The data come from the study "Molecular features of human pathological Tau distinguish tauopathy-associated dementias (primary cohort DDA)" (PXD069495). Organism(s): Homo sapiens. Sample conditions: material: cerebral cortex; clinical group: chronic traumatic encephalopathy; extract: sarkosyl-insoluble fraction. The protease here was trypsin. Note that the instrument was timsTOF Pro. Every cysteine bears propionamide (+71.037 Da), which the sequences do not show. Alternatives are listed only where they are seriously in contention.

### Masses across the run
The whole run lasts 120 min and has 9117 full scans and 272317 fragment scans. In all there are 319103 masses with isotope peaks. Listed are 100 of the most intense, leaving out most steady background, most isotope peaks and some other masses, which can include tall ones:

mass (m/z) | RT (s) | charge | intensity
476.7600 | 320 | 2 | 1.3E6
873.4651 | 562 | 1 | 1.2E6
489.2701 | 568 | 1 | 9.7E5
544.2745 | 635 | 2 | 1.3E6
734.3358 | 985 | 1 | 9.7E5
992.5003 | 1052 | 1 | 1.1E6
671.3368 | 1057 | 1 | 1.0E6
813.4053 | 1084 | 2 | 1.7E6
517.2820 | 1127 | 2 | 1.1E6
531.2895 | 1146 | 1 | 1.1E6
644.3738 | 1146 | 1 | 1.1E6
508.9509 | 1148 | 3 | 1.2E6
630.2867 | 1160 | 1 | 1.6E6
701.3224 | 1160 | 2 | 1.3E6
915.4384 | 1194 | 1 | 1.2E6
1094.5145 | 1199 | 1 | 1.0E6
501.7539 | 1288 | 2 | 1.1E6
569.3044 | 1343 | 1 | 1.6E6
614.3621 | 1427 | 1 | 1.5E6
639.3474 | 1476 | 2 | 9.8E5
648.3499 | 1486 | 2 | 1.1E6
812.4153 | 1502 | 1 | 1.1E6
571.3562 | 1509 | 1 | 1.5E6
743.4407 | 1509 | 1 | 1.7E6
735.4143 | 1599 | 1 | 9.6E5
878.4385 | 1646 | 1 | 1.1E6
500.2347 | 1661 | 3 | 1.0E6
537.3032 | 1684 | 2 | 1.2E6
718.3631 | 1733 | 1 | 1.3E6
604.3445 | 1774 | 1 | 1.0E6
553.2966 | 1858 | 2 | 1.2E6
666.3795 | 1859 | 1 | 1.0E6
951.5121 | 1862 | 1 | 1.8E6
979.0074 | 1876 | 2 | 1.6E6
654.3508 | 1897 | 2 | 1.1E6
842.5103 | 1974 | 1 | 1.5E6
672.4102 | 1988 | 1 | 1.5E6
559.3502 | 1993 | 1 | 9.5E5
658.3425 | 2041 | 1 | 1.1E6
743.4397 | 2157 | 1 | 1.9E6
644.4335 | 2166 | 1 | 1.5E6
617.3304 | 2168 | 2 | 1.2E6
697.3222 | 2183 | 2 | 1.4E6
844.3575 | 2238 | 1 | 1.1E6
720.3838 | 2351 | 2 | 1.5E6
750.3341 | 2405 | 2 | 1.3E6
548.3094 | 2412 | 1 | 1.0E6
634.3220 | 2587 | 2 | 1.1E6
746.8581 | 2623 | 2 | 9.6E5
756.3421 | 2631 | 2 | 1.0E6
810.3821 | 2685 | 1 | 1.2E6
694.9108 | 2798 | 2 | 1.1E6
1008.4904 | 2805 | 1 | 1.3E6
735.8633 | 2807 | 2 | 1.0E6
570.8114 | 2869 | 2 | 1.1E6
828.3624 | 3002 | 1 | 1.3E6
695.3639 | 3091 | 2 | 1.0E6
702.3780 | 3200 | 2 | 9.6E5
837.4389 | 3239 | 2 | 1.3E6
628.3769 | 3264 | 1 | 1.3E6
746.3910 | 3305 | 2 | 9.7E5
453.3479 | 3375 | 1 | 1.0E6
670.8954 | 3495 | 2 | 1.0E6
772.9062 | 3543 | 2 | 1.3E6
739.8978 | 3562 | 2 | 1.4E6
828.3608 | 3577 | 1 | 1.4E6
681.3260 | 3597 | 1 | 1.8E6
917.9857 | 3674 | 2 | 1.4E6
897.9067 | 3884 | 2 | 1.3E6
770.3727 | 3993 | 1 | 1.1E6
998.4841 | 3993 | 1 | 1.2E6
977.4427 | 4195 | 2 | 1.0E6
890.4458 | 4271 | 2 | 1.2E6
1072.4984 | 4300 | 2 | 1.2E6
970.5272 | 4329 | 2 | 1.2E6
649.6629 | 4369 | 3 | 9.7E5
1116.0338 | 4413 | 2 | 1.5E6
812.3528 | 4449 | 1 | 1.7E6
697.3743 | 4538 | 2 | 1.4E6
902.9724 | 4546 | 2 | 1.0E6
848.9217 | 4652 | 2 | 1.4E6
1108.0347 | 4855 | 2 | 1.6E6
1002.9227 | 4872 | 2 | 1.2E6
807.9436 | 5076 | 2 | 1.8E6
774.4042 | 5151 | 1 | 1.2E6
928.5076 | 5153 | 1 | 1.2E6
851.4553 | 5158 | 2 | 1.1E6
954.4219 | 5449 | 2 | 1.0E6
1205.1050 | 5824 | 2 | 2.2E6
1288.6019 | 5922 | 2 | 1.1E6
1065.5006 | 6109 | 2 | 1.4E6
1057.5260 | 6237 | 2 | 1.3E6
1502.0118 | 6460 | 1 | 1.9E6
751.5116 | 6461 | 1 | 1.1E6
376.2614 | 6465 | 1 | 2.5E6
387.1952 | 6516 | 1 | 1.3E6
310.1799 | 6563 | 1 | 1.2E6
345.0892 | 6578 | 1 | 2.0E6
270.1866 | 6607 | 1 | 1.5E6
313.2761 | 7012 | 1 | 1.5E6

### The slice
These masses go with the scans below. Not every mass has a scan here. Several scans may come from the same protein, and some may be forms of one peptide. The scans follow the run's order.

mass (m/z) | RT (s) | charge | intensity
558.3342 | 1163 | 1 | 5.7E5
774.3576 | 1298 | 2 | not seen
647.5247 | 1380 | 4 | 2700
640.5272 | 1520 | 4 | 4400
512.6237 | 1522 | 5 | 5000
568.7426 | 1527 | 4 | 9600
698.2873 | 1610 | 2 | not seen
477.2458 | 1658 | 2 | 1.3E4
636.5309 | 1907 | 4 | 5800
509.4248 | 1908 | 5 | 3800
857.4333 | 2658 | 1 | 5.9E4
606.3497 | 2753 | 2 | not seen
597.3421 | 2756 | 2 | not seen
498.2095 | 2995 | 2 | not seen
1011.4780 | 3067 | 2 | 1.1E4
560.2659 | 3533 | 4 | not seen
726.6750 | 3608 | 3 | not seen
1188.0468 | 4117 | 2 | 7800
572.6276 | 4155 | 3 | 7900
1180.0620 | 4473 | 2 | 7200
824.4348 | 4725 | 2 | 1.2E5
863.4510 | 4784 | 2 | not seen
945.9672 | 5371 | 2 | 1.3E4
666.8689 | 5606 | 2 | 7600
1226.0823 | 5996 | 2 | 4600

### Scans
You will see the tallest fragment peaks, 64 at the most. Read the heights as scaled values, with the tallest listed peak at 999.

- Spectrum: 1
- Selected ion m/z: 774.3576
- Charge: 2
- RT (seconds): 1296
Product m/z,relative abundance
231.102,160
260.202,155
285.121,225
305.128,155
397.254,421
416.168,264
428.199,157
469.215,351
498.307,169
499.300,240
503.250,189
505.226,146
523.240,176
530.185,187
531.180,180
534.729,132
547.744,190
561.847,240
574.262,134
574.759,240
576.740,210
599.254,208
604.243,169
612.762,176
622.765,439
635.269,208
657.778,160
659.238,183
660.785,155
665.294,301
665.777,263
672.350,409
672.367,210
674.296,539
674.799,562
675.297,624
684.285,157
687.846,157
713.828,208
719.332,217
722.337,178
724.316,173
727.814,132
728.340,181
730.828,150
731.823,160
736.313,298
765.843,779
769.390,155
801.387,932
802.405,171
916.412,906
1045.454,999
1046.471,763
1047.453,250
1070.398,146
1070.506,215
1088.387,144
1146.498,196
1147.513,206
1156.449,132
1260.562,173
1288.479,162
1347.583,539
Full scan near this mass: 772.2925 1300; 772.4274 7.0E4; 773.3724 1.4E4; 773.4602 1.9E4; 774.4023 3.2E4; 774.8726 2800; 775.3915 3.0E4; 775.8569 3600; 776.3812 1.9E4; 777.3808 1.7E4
Interpreted peaks:
ion	m/z
y_3	397.25
y_4	498.31
b_5	503.25
y_8 2+	523.24
y_11-H2O 2+	665.29
y_11-NH3 2+	665.78
y_5	672.35
y_11 2+	674.30
y_11 2+ M+1	674.80
y_11 2+ M+2	675.30
y_12-NH3 2+	722.34
y_12 2+	730.83
parent-NH3 2+	765.84
y_6	801.39
y_7	916.41
y_8	1045.45
y_9	1146.50
y_10	1260.56
y_11	1347.58
Sequence: SLSNTEDECTHLK
Assignment confidence: secure
Source protein: Sarcolemmal membrane-associated protein (SLMAP, Q14BN4)

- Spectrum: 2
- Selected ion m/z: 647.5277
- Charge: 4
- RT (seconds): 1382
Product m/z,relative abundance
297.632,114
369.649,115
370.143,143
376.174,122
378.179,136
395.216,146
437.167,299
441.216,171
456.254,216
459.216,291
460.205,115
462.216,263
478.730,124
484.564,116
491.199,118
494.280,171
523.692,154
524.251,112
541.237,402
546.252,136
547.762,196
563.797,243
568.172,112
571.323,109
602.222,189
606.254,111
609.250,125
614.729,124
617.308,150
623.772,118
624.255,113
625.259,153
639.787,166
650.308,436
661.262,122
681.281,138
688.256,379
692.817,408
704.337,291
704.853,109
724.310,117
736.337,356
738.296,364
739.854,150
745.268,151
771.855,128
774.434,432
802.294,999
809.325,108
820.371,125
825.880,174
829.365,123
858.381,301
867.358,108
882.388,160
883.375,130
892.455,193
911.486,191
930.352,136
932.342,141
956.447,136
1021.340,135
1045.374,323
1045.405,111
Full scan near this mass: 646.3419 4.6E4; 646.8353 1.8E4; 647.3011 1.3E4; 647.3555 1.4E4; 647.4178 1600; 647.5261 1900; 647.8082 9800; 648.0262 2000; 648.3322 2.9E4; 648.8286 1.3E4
Interpreted peaks:
ion	m/z
y_3-CH4SO	395.22
b_10 2+	437.17
y_3	459.22
y_12 3+	462.22
y_8 2+	478.73
y_4-CH4SO	494.28
b_14 2+	602.22
b_7	688.26
y_12 2+	692.82
y_13-CH4SO 2+	704.34
y_13 2+	736.34
y_14-CH4SO 2+	739.85
b_8	745.27
y_14 2+	771.86
b_9	802.29
y_15-H2O 2+	820.37
y_15 2+	829.37
y_7-NH3	882.39
y_8-CH4SO	892.46
b_11	930.35
y_8	956.45
b_12	1045.37
Sequence: [Formyl]-GMGGHGYGGAGDASSGFHGGHFVHM[Oxidation]R
Assignment confidence: outside chance
Source protein: Heterogeneous nuclear ribonucleoprotein H3 (HNRNPH3, P31942), if the peptide is right

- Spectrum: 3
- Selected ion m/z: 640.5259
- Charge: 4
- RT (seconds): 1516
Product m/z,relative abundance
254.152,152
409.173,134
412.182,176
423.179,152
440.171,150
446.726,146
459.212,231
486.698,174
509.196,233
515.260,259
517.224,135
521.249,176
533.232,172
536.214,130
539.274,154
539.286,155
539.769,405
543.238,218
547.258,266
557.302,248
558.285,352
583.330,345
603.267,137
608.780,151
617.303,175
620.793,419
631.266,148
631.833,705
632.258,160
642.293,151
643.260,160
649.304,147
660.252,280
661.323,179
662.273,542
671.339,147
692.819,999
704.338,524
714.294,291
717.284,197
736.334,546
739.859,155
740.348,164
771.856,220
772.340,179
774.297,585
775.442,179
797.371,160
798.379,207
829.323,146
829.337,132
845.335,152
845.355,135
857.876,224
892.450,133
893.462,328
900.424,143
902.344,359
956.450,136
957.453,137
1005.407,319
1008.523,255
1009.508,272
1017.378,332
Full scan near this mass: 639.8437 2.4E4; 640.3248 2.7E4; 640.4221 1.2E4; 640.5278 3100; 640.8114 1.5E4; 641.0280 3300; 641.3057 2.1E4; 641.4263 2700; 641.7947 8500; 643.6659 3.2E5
Interpreted peaks:
ion	m/z
b_5	440.17
y_3	459.21
b_12 2+	509.20
y_9-CH4SO 2+	515.26
y_9 2+	547.26
y_4	558.29
y_11-CH4SO 2+	617.30
y_10 2+	620.79
a_7	632.26
y_11 2+	649.30
b_7	660.25
y_12 2+	692.82
y_13-CH4SO 2+	704.34
y_13 2+	736.33
y_14-CH4SO 2+	739.86
y_14 2+	771.86
b_9	774.30
b_10	845.34
y_16 2+	857.88
y_8-CH4SO	892.45
y_8	956.45
y_8 M+1	957.45
b_12	1017.38
Sequence: GMGGHGYGGAGDASSGFHGGHFVHM[Oxidation]R
Assignment confidence: secure
Source protein: Heterogeneous nuclear ribonucleoprotein H3 (HNRNPH3, P31942)

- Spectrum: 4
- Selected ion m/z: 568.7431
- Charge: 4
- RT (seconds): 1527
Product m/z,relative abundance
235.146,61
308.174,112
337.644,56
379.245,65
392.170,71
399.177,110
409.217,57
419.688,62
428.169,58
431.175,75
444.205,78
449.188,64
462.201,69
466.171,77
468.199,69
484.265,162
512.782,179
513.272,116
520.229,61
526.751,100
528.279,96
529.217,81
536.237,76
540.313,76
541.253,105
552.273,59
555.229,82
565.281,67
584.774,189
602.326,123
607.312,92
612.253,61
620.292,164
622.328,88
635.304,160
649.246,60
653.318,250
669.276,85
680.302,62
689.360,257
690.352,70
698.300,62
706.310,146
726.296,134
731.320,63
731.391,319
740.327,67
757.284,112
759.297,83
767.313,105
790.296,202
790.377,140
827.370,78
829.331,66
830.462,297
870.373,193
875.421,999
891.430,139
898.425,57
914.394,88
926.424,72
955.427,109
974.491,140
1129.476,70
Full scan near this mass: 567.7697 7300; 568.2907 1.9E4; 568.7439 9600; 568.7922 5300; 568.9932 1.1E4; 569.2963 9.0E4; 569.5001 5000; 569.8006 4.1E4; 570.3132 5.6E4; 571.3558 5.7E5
Interpreted peaks:
ion	m/z
b_5-CH4SO	392.17
b_10 2+	431.18
b_6-CH4SO	449.19
y_10 2+	541.25
y_11 2+	584.77
b_7-CH4SO	612.25
y_12 2+	620.29
y_6	653.32
b_8-CH4SO	669.28
y_14 2+	706.31
b_9-CH4SO	726.30
b_9	790.30
y_7	790.38
Sequence: GM[Oxidation]GGHGYGGAGDASSGFHGGHFVH
Assignment confidence: probable
Source protein: Heterogeneous nuclear ribonucleoprotein H3 (HNRNPH3, P31942)

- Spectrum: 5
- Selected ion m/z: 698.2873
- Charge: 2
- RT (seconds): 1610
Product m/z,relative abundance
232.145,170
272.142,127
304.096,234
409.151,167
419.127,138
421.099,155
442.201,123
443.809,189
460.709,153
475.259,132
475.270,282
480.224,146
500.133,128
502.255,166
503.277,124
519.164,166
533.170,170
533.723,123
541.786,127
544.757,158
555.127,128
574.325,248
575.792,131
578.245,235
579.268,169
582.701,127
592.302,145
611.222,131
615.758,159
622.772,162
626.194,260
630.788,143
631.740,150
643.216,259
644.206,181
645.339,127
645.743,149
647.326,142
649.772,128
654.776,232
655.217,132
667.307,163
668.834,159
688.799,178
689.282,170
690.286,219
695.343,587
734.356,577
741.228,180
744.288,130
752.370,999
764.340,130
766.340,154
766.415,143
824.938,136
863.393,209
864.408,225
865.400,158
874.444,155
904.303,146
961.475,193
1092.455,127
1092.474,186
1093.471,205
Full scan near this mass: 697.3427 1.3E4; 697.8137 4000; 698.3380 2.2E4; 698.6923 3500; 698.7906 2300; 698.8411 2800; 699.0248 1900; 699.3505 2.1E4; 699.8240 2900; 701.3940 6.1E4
Interpreted peaks:
ion	m/z
y_2	232.15
b_3	304.10
b_4	419.13
y_5	475.26
y_10-H2O 2+	480.22
b_5	533.17
b_6-H2O	626.19
b_6	644.21
parent-H2O 2+	689.28
y_7	695.34
y_8-H2O	734.36
b_8-NH3	741.23
y_8	752.37
y_9	863.39
y_11	1092.47
y_11 M+1	1093.47
Sequence: DGMDNQ[Ammonia-loss]GGYGSVGR
Assignment confidence: favoured
Next best: DGMDN[Ammonia-loss]QGGYGSVGR (outside chance)
Source protein: Heterogeneous nuclear ribonucleoprotein H3 (HNRNPH3, P31942)

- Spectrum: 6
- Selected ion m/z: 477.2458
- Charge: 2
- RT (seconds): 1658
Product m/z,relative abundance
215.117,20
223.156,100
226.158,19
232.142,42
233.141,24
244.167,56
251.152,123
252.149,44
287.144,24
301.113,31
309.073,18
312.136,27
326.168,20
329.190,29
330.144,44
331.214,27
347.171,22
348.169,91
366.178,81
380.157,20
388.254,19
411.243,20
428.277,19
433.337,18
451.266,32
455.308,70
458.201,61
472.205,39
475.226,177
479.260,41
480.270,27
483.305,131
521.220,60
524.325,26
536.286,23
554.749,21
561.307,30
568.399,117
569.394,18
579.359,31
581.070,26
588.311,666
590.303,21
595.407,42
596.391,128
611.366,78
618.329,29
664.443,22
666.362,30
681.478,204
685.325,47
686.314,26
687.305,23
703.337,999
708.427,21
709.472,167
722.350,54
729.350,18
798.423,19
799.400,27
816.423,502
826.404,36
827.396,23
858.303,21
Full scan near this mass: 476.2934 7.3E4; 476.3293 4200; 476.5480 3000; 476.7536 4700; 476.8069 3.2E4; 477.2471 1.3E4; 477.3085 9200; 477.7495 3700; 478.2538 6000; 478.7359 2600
Interpreted peaks:
ion	m/z
y_2-NH3	215.12
a_2	223.16
y_2	232.14
b_2-H2O	233.14
b_2	251.15
internal-GADG	301.11
y_3-NH3	330.14
y_3	347.17
b_3-H2O	348.17
b_3	366.18
a_4	451.27
y_5-NH3	458.20
y_5	475.23
b_4	479.26
b_5	536.29
y_6	588.31
y_7-H2O	685.33
y_7-NH3	686.31
y_7	703.34
b_7	722.35
y_8-H2O	798.42
y_8-NH3	799.40
y_8	816.42
Sequence: HIDIGADGR
Assignment confidence: secure
Source protein: Heterogeneous nuclear ribonucleoprotein H3 (HNRNPH3, P31942)

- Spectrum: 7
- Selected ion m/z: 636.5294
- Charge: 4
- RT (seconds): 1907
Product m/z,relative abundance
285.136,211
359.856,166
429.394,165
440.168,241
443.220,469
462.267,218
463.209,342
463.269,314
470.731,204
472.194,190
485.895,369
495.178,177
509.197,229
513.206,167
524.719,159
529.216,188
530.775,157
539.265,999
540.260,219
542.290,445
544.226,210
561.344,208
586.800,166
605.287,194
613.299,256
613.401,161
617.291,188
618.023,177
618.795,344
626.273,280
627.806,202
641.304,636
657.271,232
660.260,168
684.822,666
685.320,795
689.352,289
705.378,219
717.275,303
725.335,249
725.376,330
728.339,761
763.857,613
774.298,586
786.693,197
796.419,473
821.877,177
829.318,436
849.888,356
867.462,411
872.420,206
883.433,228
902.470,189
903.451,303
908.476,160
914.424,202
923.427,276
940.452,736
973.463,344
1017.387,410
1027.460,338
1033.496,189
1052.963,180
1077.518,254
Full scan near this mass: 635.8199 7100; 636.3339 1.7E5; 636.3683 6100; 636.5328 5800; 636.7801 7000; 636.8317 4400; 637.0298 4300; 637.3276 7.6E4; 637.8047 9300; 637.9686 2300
Against scan 3, the neutral mass is about 15.99 Da lighter. Shared peaks include scan 3's b_5, b_7, b_9, b_12 and b_12 2+. Moved by the same mass, divided by the ion's charge: scan 3's y_3 to 443.22, y_4 to 542.29, y_8 to 940.45, y_9 2+ to 539.27, y_11 2+ to 641.30.
Interpreted peaks:
ion	m/z
internal-FH	285.14
b_5	440.17
y_3	443.22
y_8 2+	470.73
y_13 3+	485.90
b_12 2+	509.20
y_9 2+	539.27
y_4	542.29
y_11 2+	641.30
b_7	660.26
y_12 2+	684.82
y_12 2+ M+1	685.32
y_5	689.35
b_8	717.28
y_13 2+	728.34
y_14 2+	763.86
b_9	774.30
y_16 2+	849.89
y_7	883.43
y_8-NH3	923.43
y_8	940.45
b_12	1017.39
y_9	1077.52
Sequence: GMGGHGYGGAGDASSGFHGGHFVHMR
Assignment confidence: secure
Source protein: Heterogeneous nuclear ribonucleoprotein H3 (HNRNPH3, P31942)

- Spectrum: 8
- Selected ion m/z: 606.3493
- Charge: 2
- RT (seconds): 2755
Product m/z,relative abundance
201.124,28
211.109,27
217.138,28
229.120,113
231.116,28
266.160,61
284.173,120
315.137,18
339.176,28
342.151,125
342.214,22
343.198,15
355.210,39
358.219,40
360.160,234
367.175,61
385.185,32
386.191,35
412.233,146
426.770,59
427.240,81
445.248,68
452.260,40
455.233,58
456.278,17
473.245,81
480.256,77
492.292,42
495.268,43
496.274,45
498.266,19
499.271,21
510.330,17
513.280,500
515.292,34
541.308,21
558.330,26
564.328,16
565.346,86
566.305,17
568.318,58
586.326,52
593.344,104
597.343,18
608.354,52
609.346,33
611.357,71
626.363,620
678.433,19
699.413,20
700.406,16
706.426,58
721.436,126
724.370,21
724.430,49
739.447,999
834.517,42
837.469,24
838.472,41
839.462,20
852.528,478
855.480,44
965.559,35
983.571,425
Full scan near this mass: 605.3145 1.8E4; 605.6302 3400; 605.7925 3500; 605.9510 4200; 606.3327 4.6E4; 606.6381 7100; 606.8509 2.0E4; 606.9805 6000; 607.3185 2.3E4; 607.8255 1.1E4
Interpreted peaks:
ion	m/z
a_2	201.12
b_2-H2O	211.11
b_2	229.12
internal-VM	231.12
y_2-H2O	266.16
y_2	284.17
b_3-H2O	342.15
internal-ITGA	343.20
y_3	355.21
internal-MIL	358.22
b_3	360.16
internal-TGAH	367.18
y_4	412.23
y_8 2+	426.77
a_4	445.25
b_4-H2O	455.23
b_4	473.25
y_9 2+	492.29
y_5-H2O	495.27
y_5	513.28
a_5	558.33
b_5-H2O	568.32
b_5	586.33
parent-H2O 2+	597.34
y_6-H2O	608.35
y_6-NH3	609.35
y_6	626.36
b_6	699.41
y_7-H2O	721.44
y_7	739.45
y_8-H2O	834.52
b_8-H2O	839.46
y_8	852.53
y_9-H2O	965.56
y_9	983.57
Sequence: EVMILITGAHK
Assignment confidence: secure
Source protein: Glucosamine-6-phosphate deaminase 1 (GNPDA1, P46926) (or a close relative)

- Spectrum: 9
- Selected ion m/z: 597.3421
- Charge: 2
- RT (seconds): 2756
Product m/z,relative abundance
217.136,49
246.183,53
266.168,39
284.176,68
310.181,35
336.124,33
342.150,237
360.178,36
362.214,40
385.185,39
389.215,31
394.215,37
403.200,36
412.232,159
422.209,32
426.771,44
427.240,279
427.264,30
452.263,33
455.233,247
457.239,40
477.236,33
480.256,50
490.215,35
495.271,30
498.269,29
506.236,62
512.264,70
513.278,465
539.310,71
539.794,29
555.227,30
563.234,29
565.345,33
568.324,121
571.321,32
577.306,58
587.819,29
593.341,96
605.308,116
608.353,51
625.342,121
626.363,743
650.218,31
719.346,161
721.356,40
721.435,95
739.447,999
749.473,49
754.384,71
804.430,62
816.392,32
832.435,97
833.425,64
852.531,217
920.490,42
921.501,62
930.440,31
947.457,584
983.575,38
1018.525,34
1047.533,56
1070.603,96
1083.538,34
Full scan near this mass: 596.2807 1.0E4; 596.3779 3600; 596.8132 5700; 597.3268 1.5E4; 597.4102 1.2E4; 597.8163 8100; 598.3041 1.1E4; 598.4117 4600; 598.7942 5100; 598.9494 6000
Against scan 8, this peptide measures about 18.01 Da lighter. Recurring here: scan 8's y_2, y_4, y_5, y_6, y_7, y_8, y_8 2+ and y_9. Moved by the same mass: that scan's b_3 to 342.15, b_4 to 455.23, b_5 to 568.32.
Interpreted peaks:
ion	m/z
y_2	284.18
b_3	342.15
y_4	412.23
y_8 2+	426.77
a_4	427.24
b_4	455.23
y_5-H2O	495.27
y_5	513.28
b_5	568.32
y_6-H2O	608.35
y_6	626.36
y_7-H2O	721.44
y_7	739.45
y_8	852.53
y_9	983.58
Sequence: [Glu->pyro-Glu]-EVMILITGAHK
Assignment confidence: favoured
Source protein: Glucosamine-6-phosphate deaminase 1 (GNPDA1, P46926) (or a close relative), if the peptide is right

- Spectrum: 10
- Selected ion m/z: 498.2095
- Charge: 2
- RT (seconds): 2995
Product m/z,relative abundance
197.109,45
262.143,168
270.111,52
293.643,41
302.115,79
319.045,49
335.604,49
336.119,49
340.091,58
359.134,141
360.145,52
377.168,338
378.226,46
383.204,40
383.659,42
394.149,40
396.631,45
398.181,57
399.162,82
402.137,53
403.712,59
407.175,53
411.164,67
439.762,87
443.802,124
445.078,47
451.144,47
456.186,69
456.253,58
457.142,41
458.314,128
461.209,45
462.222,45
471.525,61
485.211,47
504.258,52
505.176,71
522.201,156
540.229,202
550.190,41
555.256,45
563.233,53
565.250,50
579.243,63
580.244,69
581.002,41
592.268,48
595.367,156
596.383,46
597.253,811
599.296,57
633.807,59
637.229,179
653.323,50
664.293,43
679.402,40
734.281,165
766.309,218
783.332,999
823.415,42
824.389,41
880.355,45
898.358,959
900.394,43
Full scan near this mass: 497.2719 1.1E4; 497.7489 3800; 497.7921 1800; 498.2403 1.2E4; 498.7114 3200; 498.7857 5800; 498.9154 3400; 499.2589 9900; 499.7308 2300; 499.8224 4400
Interpreted peaks:
ion	m/z
y_2	262.14
internal-DW	302.12
internal-GYD	336.12
internal-DWG	359.13
y_3-NH3	360.15
y_3	377.17
y_6-NH3 2+	383.66
b_3	399.16
internal-WGY	407.18
internal-GYDD	451.14
b_4	456.19
internal-DWGY	522.20
y_4	540.23
y_5-H2O	579.24
y_5	597.25
b_6	734.28
y_6-NH3	766.31
y_6	783.33
y_7-H2O	880.36
y_7	898.36
Sequence: PDWGYDDK
Assignment confidence: secure
Source protein: Carbonic anhydrase 1 (CA1, P00915)

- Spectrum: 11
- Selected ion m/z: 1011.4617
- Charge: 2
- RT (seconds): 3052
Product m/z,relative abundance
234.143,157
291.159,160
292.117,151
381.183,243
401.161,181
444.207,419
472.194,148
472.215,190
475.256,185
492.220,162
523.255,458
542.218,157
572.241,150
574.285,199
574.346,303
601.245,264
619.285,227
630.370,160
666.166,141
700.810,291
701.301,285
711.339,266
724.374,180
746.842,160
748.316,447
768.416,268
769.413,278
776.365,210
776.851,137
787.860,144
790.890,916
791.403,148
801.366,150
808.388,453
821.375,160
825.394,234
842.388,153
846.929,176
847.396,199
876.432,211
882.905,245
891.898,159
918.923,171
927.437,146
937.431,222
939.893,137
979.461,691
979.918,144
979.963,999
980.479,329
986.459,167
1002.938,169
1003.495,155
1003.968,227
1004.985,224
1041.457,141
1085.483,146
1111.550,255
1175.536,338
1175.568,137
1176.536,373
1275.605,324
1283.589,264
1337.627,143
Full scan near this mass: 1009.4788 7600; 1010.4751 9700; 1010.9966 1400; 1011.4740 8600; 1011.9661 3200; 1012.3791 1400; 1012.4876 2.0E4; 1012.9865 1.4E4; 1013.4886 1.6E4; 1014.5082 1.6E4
Interpreted peaks:
ion	m/z
y_2	234.14
y_3	381.18
internal-VEFV	475.26
y_5	523.26
b_6	601.25
b_13 2+	700.81
y_13 2+	711.34
b_7	748.32
b_15-H2O 2+	776.85
y_8	808.39
b_16 2+	821.38
y_15 2+	825.39
b_8	847.40
y_16 2+	882.91
y_9	937.43
parent-CH4SO 2+	979.46
parent-CH4SO 2+ M+1	979.96
parent-NH3 2+	1002.94
b_10	1085.48
y_11	1175.54
y_11 M+1	1176.54
Sequence: GEADVEFVTHEDAVAAM[Oxidation]SK
Assignment confidence: secure
Source protein: Heterogeneous nuclear ribonucleoprotein H3 (HNRNPH3, P31942)

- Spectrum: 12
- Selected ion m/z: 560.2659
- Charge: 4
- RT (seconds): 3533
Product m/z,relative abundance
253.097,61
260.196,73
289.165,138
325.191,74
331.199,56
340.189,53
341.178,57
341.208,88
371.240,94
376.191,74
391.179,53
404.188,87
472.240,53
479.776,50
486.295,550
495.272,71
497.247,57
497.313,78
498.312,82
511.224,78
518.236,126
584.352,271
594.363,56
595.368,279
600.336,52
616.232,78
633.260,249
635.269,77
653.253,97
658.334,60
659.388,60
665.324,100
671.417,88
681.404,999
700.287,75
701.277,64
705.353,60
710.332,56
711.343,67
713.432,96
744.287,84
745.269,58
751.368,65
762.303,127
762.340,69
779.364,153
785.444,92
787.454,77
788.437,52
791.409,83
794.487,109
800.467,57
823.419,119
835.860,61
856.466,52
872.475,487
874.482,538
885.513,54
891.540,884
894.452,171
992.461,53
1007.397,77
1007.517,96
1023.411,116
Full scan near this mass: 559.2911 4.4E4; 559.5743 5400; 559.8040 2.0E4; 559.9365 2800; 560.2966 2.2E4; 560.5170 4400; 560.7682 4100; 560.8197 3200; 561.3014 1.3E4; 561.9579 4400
Interpreted peaks:
ion	m/z
y_2	289.17
y_3	404.19
y_4	518.24
y_5-NH3	616.23
y_5	633.26
y_6-H2O	744.29
y_6-NH3	745.27
y_6	762.30
y_14-NH3 2+	835.86
y_8	1023.41
Sequence: [Glu->pyro-Glu]-EIINVGHSFHVNFEDNDNR
Assignment confidence: outside chance
Source protein: Carbonic anhydrase 1 (CA1, P00915), if the peptide is right

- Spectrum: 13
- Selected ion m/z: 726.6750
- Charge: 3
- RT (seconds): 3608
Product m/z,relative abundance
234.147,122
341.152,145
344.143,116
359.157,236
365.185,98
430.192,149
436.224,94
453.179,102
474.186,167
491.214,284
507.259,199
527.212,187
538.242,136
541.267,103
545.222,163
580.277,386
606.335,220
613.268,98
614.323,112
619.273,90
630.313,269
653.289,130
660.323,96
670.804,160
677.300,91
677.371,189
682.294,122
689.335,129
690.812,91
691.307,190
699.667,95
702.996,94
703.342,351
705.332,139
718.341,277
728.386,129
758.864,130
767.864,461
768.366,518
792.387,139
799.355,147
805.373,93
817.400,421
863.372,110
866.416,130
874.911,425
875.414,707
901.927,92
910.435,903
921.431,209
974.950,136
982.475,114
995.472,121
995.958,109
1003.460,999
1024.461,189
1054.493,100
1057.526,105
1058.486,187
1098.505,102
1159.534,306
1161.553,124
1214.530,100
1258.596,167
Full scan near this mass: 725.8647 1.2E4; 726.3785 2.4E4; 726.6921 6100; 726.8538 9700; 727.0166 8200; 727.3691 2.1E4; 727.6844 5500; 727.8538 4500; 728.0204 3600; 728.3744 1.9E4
Interpreted peaks:
ion	m/z
y_2	234.15
internal-DVE	344.14
b_4	359.16
y_3	365.19
b_5	430.19
y_4	436.22
internal-DVEF	491.21
y_5	507.26
b_6-H2O	527.21
b_6	545.22
y_11 2+	580.28
y_6	606.34
y_7	677.37
y_20 3+	703.00
y_13 2+	703.34
y_14-H2O 2+	758.86
y_14 2+	767.86
y_14 2+ M+1	768.37
y_8	792.39
y_15 2+	817.40
y_16 2+	874.91
y_16 2+ M+1	875.41
y_17-NH3 2+	901.93
y_17 2+	910.44
y_9	921.43
y_18 2+	974.95
y_19 2+	1003.46
y_10	1058.49
y_11	1159.53
y_12	1258.60
Sequence: ATGEADVEFVTHEDAVAAMSK
Assignment confidence: secure
Source protein: Heterogeneous nuclear ribonucleoprotein H3 (HNRNPH3, P31942)

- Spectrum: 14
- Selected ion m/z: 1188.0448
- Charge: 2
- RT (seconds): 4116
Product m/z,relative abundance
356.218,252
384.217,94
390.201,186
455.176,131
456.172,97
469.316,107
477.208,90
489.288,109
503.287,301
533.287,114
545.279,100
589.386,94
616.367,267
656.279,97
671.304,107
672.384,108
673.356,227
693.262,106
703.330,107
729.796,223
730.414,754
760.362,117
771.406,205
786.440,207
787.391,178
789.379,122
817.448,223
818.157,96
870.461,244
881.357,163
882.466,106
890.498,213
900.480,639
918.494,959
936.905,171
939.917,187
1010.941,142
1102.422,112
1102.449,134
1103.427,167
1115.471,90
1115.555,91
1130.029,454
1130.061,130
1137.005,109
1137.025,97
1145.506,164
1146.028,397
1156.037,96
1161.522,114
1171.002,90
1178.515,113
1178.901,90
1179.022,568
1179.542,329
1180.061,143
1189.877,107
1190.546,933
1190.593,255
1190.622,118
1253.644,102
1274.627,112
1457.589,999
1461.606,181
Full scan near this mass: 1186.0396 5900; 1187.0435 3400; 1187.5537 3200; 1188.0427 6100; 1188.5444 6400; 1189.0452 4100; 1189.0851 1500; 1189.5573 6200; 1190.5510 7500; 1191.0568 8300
Interpreted peaks:
ion	m/z
b_3	356.22
internal-ELF	390.20
b_4	503.29
b_5	616.37
b_6	730.41
b_7	817.45
y_10-NH3	881.36
a_8	890.50
b_8-H2O	900.48
b_8	918.49
y_21 2+	936.91
y_12	1102.45
parent-CH4SO 2+	1156.04
parent-NH3 2+	1179.54
y_17	1457.59
Sequence: IELFLNSTPGGGSGM[Oxidation]GGSGMGGYGR
Assignment confidence: uncertain
Next best: IELFLNSTPGGGSGMGGSGM[Oxidation]GGYGR (outside chance)
Source protein: Heterogeneous nuclear ribonucleoprotein H3 (HNRNPH3, P31942)

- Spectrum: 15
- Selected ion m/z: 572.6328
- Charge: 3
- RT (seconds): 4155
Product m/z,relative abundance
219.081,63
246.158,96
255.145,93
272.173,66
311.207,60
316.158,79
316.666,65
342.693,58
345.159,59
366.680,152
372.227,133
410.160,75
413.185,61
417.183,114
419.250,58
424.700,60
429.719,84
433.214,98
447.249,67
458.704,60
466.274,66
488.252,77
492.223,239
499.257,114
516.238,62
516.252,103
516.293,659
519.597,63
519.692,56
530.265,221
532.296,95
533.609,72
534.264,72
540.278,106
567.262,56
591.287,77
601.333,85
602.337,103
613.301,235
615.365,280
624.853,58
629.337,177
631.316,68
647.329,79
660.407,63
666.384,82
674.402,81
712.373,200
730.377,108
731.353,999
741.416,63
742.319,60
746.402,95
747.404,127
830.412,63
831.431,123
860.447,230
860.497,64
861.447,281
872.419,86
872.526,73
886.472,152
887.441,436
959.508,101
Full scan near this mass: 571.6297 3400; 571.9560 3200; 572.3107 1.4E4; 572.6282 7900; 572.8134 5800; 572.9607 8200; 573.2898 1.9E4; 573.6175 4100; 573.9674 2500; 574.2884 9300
Interpreted peaks:
ion	m/z
y_2	246.16
internal-PTM[Oxidation]A	417.18
internal-TM[Oxidation]AL	433.21
a_5	488.25
y_4	492.22
b_5	516.25
internal-PTM[Oxidation]AL	530.27
y_5	591.29
b_6	629.34
internal-PTM[Oxidation]ALT	631.32
b_7-CH4SO	666.38
b_7-H2O	712.37
b_7	730.38
y_7	731.35
y_8	830.41
b_9	886.47
y_9	887.44
Sequence: VPTM[Oxidation]ALTVGVGT[Dehydrated]VMDAR
Assignment confidence: favoured
Next best: VP[Oxidation]TMALTVGVGT[Dehydrated]VMDAR (outside chance)
Source protein: Glucosamine-6-phosphate deaminase 1 (GNPDA1, P46926) (or a close relative)

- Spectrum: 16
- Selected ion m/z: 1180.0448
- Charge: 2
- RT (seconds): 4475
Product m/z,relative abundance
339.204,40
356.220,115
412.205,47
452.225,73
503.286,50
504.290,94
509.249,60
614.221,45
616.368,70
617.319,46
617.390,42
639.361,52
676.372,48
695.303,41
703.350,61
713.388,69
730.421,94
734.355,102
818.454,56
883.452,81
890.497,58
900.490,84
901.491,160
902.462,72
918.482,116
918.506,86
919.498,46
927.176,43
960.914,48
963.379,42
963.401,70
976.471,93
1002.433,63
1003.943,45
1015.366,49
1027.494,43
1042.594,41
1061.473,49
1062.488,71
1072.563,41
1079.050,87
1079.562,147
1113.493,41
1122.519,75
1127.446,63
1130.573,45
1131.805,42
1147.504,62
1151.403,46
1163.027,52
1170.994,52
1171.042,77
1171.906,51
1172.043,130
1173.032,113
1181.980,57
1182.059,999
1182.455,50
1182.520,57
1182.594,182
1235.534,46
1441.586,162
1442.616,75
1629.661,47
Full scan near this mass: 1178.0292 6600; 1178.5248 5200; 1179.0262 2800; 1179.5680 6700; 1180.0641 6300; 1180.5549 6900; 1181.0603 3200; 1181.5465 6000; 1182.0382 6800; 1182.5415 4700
Interpreted peaks:
ion	m/z
b_3	356.22
y_4	452.23
b_4	503.29
y_5	509.25
b_5	616.37
b_6-NH3	713.39
b_6	730.42
a_8	890.50
b_8-H2O	900.49
b_8	918.48
y_22 2+	1002.43
b_10	1072.56
parent-H2O 2+	1171.04
y_17	1441.59
y_19	1629.66
Sequence: IELFLNSTPGGGSGMGGSGMGGYGR
Assignment confidence: probable
Source protein: Heterogeneous nuclear ribonucleoprotein H3 (HNRNPH3, P31942)

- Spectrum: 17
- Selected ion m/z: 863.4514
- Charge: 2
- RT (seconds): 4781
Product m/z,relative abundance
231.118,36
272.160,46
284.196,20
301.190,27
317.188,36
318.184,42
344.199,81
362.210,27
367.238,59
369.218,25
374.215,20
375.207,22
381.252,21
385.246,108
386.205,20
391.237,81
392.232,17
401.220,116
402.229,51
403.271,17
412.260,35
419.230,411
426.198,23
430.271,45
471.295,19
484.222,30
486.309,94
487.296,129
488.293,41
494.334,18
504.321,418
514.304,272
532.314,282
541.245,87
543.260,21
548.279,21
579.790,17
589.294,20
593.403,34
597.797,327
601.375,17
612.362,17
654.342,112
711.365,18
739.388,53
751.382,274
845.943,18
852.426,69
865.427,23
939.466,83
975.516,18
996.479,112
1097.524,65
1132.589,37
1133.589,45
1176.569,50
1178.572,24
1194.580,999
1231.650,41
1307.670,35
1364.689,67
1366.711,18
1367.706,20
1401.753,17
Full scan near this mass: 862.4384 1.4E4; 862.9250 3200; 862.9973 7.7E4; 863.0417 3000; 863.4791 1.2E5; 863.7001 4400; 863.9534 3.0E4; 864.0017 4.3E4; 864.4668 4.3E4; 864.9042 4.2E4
Interpreted peaks:
ion	m/z
internal-TLG	272.16
internal-LGL	284.20
b_3-H2O	344.20
b_3	362.21
internal-LGLP	381.25
internal-TLGL	385.25
a_4	391.24
b_4-H2O	401.22
b_4	419.23
y_3	484.22
a_5	504.32
b_5-H2O	514.30
b_5	532.31
y_4	541.25
y_11 2+	597.80
y_12 2+	654.34
y_14 2+	739.39
y_6	751.38
y_7	852.43
y_8	939.47
b_10	975.52
y_9	996.48
y_10	1097.52
y_11-H2O	1176.57
y_11	1194.58
y_12	1307.67
y_13	1364.69
Sequence: FTLGLPTGSTPLGCYK
Assignment confidence: secure
Source protein: Glucosamine-6-phosphate deaminase 1 (GNPDA1, P46926) (or a close relative)

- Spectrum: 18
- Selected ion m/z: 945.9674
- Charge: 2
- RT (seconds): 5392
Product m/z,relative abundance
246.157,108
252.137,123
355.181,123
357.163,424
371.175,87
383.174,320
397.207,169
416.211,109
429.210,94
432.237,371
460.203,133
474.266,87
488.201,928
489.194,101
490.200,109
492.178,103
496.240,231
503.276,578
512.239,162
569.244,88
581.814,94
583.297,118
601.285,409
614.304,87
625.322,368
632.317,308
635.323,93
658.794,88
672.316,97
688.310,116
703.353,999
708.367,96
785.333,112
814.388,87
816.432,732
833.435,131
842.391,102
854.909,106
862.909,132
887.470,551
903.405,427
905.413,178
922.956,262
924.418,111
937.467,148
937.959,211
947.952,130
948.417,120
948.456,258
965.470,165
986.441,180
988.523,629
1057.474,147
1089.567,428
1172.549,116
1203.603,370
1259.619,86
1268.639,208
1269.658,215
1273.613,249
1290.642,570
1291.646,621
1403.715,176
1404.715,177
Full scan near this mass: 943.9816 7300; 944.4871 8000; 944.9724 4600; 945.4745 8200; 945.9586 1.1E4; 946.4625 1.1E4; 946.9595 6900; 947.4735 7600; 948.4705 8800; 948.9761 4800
Interpreted peaks:
ion	m/z
y_4	503.28
y_5-H2O	614.30
y_5	632.32
b_8	903.41
y_8	988.52
Sequence: NSQTNKTEEVKEENLK
Assignment confidence: outside chance
Source protein: WD repeat and HMG-box DNA-binding protein 1 (WDHD1, O75717), if the peptide is right

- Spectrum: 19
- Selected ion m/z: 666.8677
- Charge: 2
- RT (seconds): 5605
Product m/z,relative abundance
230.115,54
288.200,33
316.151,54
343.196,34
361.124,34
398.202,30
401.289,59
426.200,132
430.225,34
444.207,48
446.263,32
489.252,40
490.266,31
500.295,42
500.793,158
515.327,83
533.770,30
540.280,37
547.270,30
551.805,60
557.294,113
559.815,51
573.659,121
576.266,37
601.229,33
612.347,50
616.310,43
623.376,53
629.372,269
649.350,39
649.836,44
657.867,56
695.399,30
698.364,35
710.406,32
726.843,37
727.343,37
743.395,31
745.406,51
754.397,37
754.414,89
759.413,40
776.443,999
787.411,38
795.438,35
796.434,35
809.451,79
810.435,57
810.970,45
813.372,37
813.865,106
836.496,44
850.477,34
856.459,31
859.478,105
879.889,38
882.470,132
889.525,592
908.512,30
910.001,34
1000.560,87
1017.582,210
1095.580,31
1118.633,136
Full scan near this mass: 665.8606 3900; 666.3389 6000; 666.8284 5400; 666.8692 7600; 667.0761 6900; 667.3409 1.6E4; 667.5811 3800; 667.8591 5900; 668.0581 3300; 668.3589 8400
Interpreted peaks:
ion	m/z
internal-TQ	230.12
y_2	288.20
b_3	316.15
internal-TQI	343.20
y_3	401.29
b_4-H2O	426.20
b_4	444.21
internal-TQIF	490.27
y_4	515.33
b_5	557.29
y_9 2+	559.82
y_5-NH3	612.35
y_5	629.37
parent-H2O 2+	657.87
y_6-NH3	759.41
y_6	776.44
y_7	889.53
y_8-NH3	1000.56
y_8	1017.58
y_9	1118.63
Sequence: DVTQIFNNILR
Assignment confidence: secure
Source protein: Calcium-binding protein 39-like (CAB39L, Q9H9S4)

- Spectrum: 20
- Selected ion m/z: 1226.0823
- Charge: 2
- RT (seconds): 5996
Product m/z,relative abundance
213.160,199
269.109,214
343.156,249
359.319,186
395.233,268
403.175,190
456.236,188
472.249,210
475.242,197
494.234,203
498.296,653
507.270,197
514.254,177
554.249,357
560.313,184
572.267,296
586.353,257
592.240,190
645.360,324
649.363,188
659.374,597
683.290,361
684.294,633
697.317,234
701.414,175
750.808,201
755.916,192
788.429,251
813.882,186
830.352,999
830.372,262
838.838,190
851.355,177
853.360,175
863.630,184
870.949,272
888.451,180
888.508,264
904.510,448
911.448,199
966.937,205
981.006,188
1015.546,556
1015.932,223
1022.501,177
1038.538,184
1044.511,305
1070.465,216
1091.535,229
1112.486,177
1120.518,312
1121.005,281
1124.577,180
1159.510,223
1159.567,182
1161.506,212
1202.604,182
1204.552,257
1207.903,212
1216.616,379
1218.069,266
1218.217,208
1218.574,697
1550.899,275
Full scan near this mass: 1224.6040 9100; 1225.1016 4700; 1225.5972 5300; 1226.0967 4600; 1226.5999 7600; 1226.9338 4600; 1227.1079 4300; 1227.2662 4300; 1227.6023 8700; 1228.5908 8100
Interpreted peaks:
ion	m/z
b_2	213.16
b_5	498.30
y_4	554.25
b_6	645.36
y_5	683.29
y_6	830.35
y_13-NH3 2+	838.84
b_9	1015.55
y_17 2+	1070.47
y_9	1159.51
Sequence: VLVADFLEQNYDTIFEDYEK
Assignment confidence: probable
Source protein: Calcium-binding protein 39-like (CAB39L, Q9H9S4)

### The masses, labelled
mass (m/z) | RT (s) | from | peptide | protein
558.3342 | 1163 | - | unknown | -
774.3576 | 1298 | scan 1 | SLSNTEDECTHLK | SLMAP
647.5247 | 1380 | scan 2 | [Formyl]-GMGGHGYGGAGDASSGFHGGHFVHM[Oxidation]R (only a guess) | HNRNPH3, if the peptide is right
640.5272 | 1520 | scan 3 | GMGGHGYGGAGDASSGFHGGHFVHM[Oxidation]R | HNRNPH3
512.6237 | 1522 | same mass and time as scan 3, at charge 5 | GMGGHGYGGAGDASSGFHGGHFVHM[Oxidation]R | HNRNPH3
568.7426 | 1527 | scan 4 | GM[Oxidation]GGHGYGGAGDASSGFHGGHFVH | HNRNPH3
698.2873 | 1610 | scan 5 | DGMDNQ[Ammonia-loss]GGYGSVGR (site uncertain) | HNRNPH3
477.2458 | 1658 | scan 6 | HIDIGADGR | HNRNPH3
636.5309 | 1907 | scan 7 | GMGGHGYGGAGDASSGFHGGHFVHMR | HNRNPH3
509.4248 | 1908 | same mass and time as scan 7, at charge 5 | GMGGHGYGGAGDASSGFHGGHFVHMR | HNRNPH3
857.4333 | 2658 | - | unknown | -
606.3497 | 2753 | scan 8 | EVMILITGAHK | GNPDA1 (or a close relative)
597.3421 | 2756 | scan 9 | [Glu->pyro-Glu]-EVMILITGAHK (uncertain) | GNPDA1 (or a close relative), if the peptide is right
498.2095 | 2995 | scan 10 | PDWGYDDK | CA1
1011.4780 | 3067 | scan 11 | GEADVEFVTHEDAVAAM[Oxidation]SK | HNRNPH3
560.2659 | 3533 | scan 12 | [Glu->pyro-Glu]-EIINVGHSFHVNFEDNDNR (only a guess) | CA1, if the peptide is right
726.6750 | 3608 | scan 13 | ATGEADVEFVTHEDAVAAMSK | HNRNPH3
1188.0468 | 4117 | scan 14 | IELFLNSTPGGGSGM[Oxidation]GGSGMGGYGR (site uncertain) | HNRNPH3
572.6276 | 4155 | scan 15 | VPTM[Oxidation]ALTVGVGT[Dehydrated]VMDAR (site uncertain) | GNPDA1 (or a close relative)
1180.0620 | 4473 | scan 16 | IELFLNSTPGGGSGMGGSGMGGYGR | HNRNPH3
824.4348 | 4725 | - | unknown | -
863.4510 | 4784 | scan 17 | FTLGLPTGSTPLGCYK | GNPDA1 (or a close relative)
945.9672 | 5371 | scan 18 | NSQTNKTEEVKEENLK (only a guess) | WDHD1, if the peptide is right
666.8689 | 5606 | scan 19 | DVTQIFNNILR | CAB39L
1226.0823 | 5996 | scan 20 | VLVADFLEQNYDTIFEDYEK | CAB39L

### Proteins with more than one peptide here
- Scans 3, 4, 5, 6, 7, 11, 13, 14 and 16: 7 peptides of Heterogeneous nuclear ribonucleoprotein H3 (HNRNPH3, P31942). These scans cover residues 175-200, 224-253 and 263-301 of its 346 residues. Scan 2 may belong here too.
- Scans 8, 15 and 17: 3 peptides of Glucosamine-6-phosphate deaminase 1 (GNPDA1, P46926). These scans cover residues 35-50 and 181-208 of its 289 residues. Each could also come from a close relative. Scan 9 may belong here too.
- Scans 19 and 20: 2 peptides of Calcium-binding protein 39-like (CAB39L, Q9H9S4). These scans cover residues 96-106 and 196-215 of its 337 residues.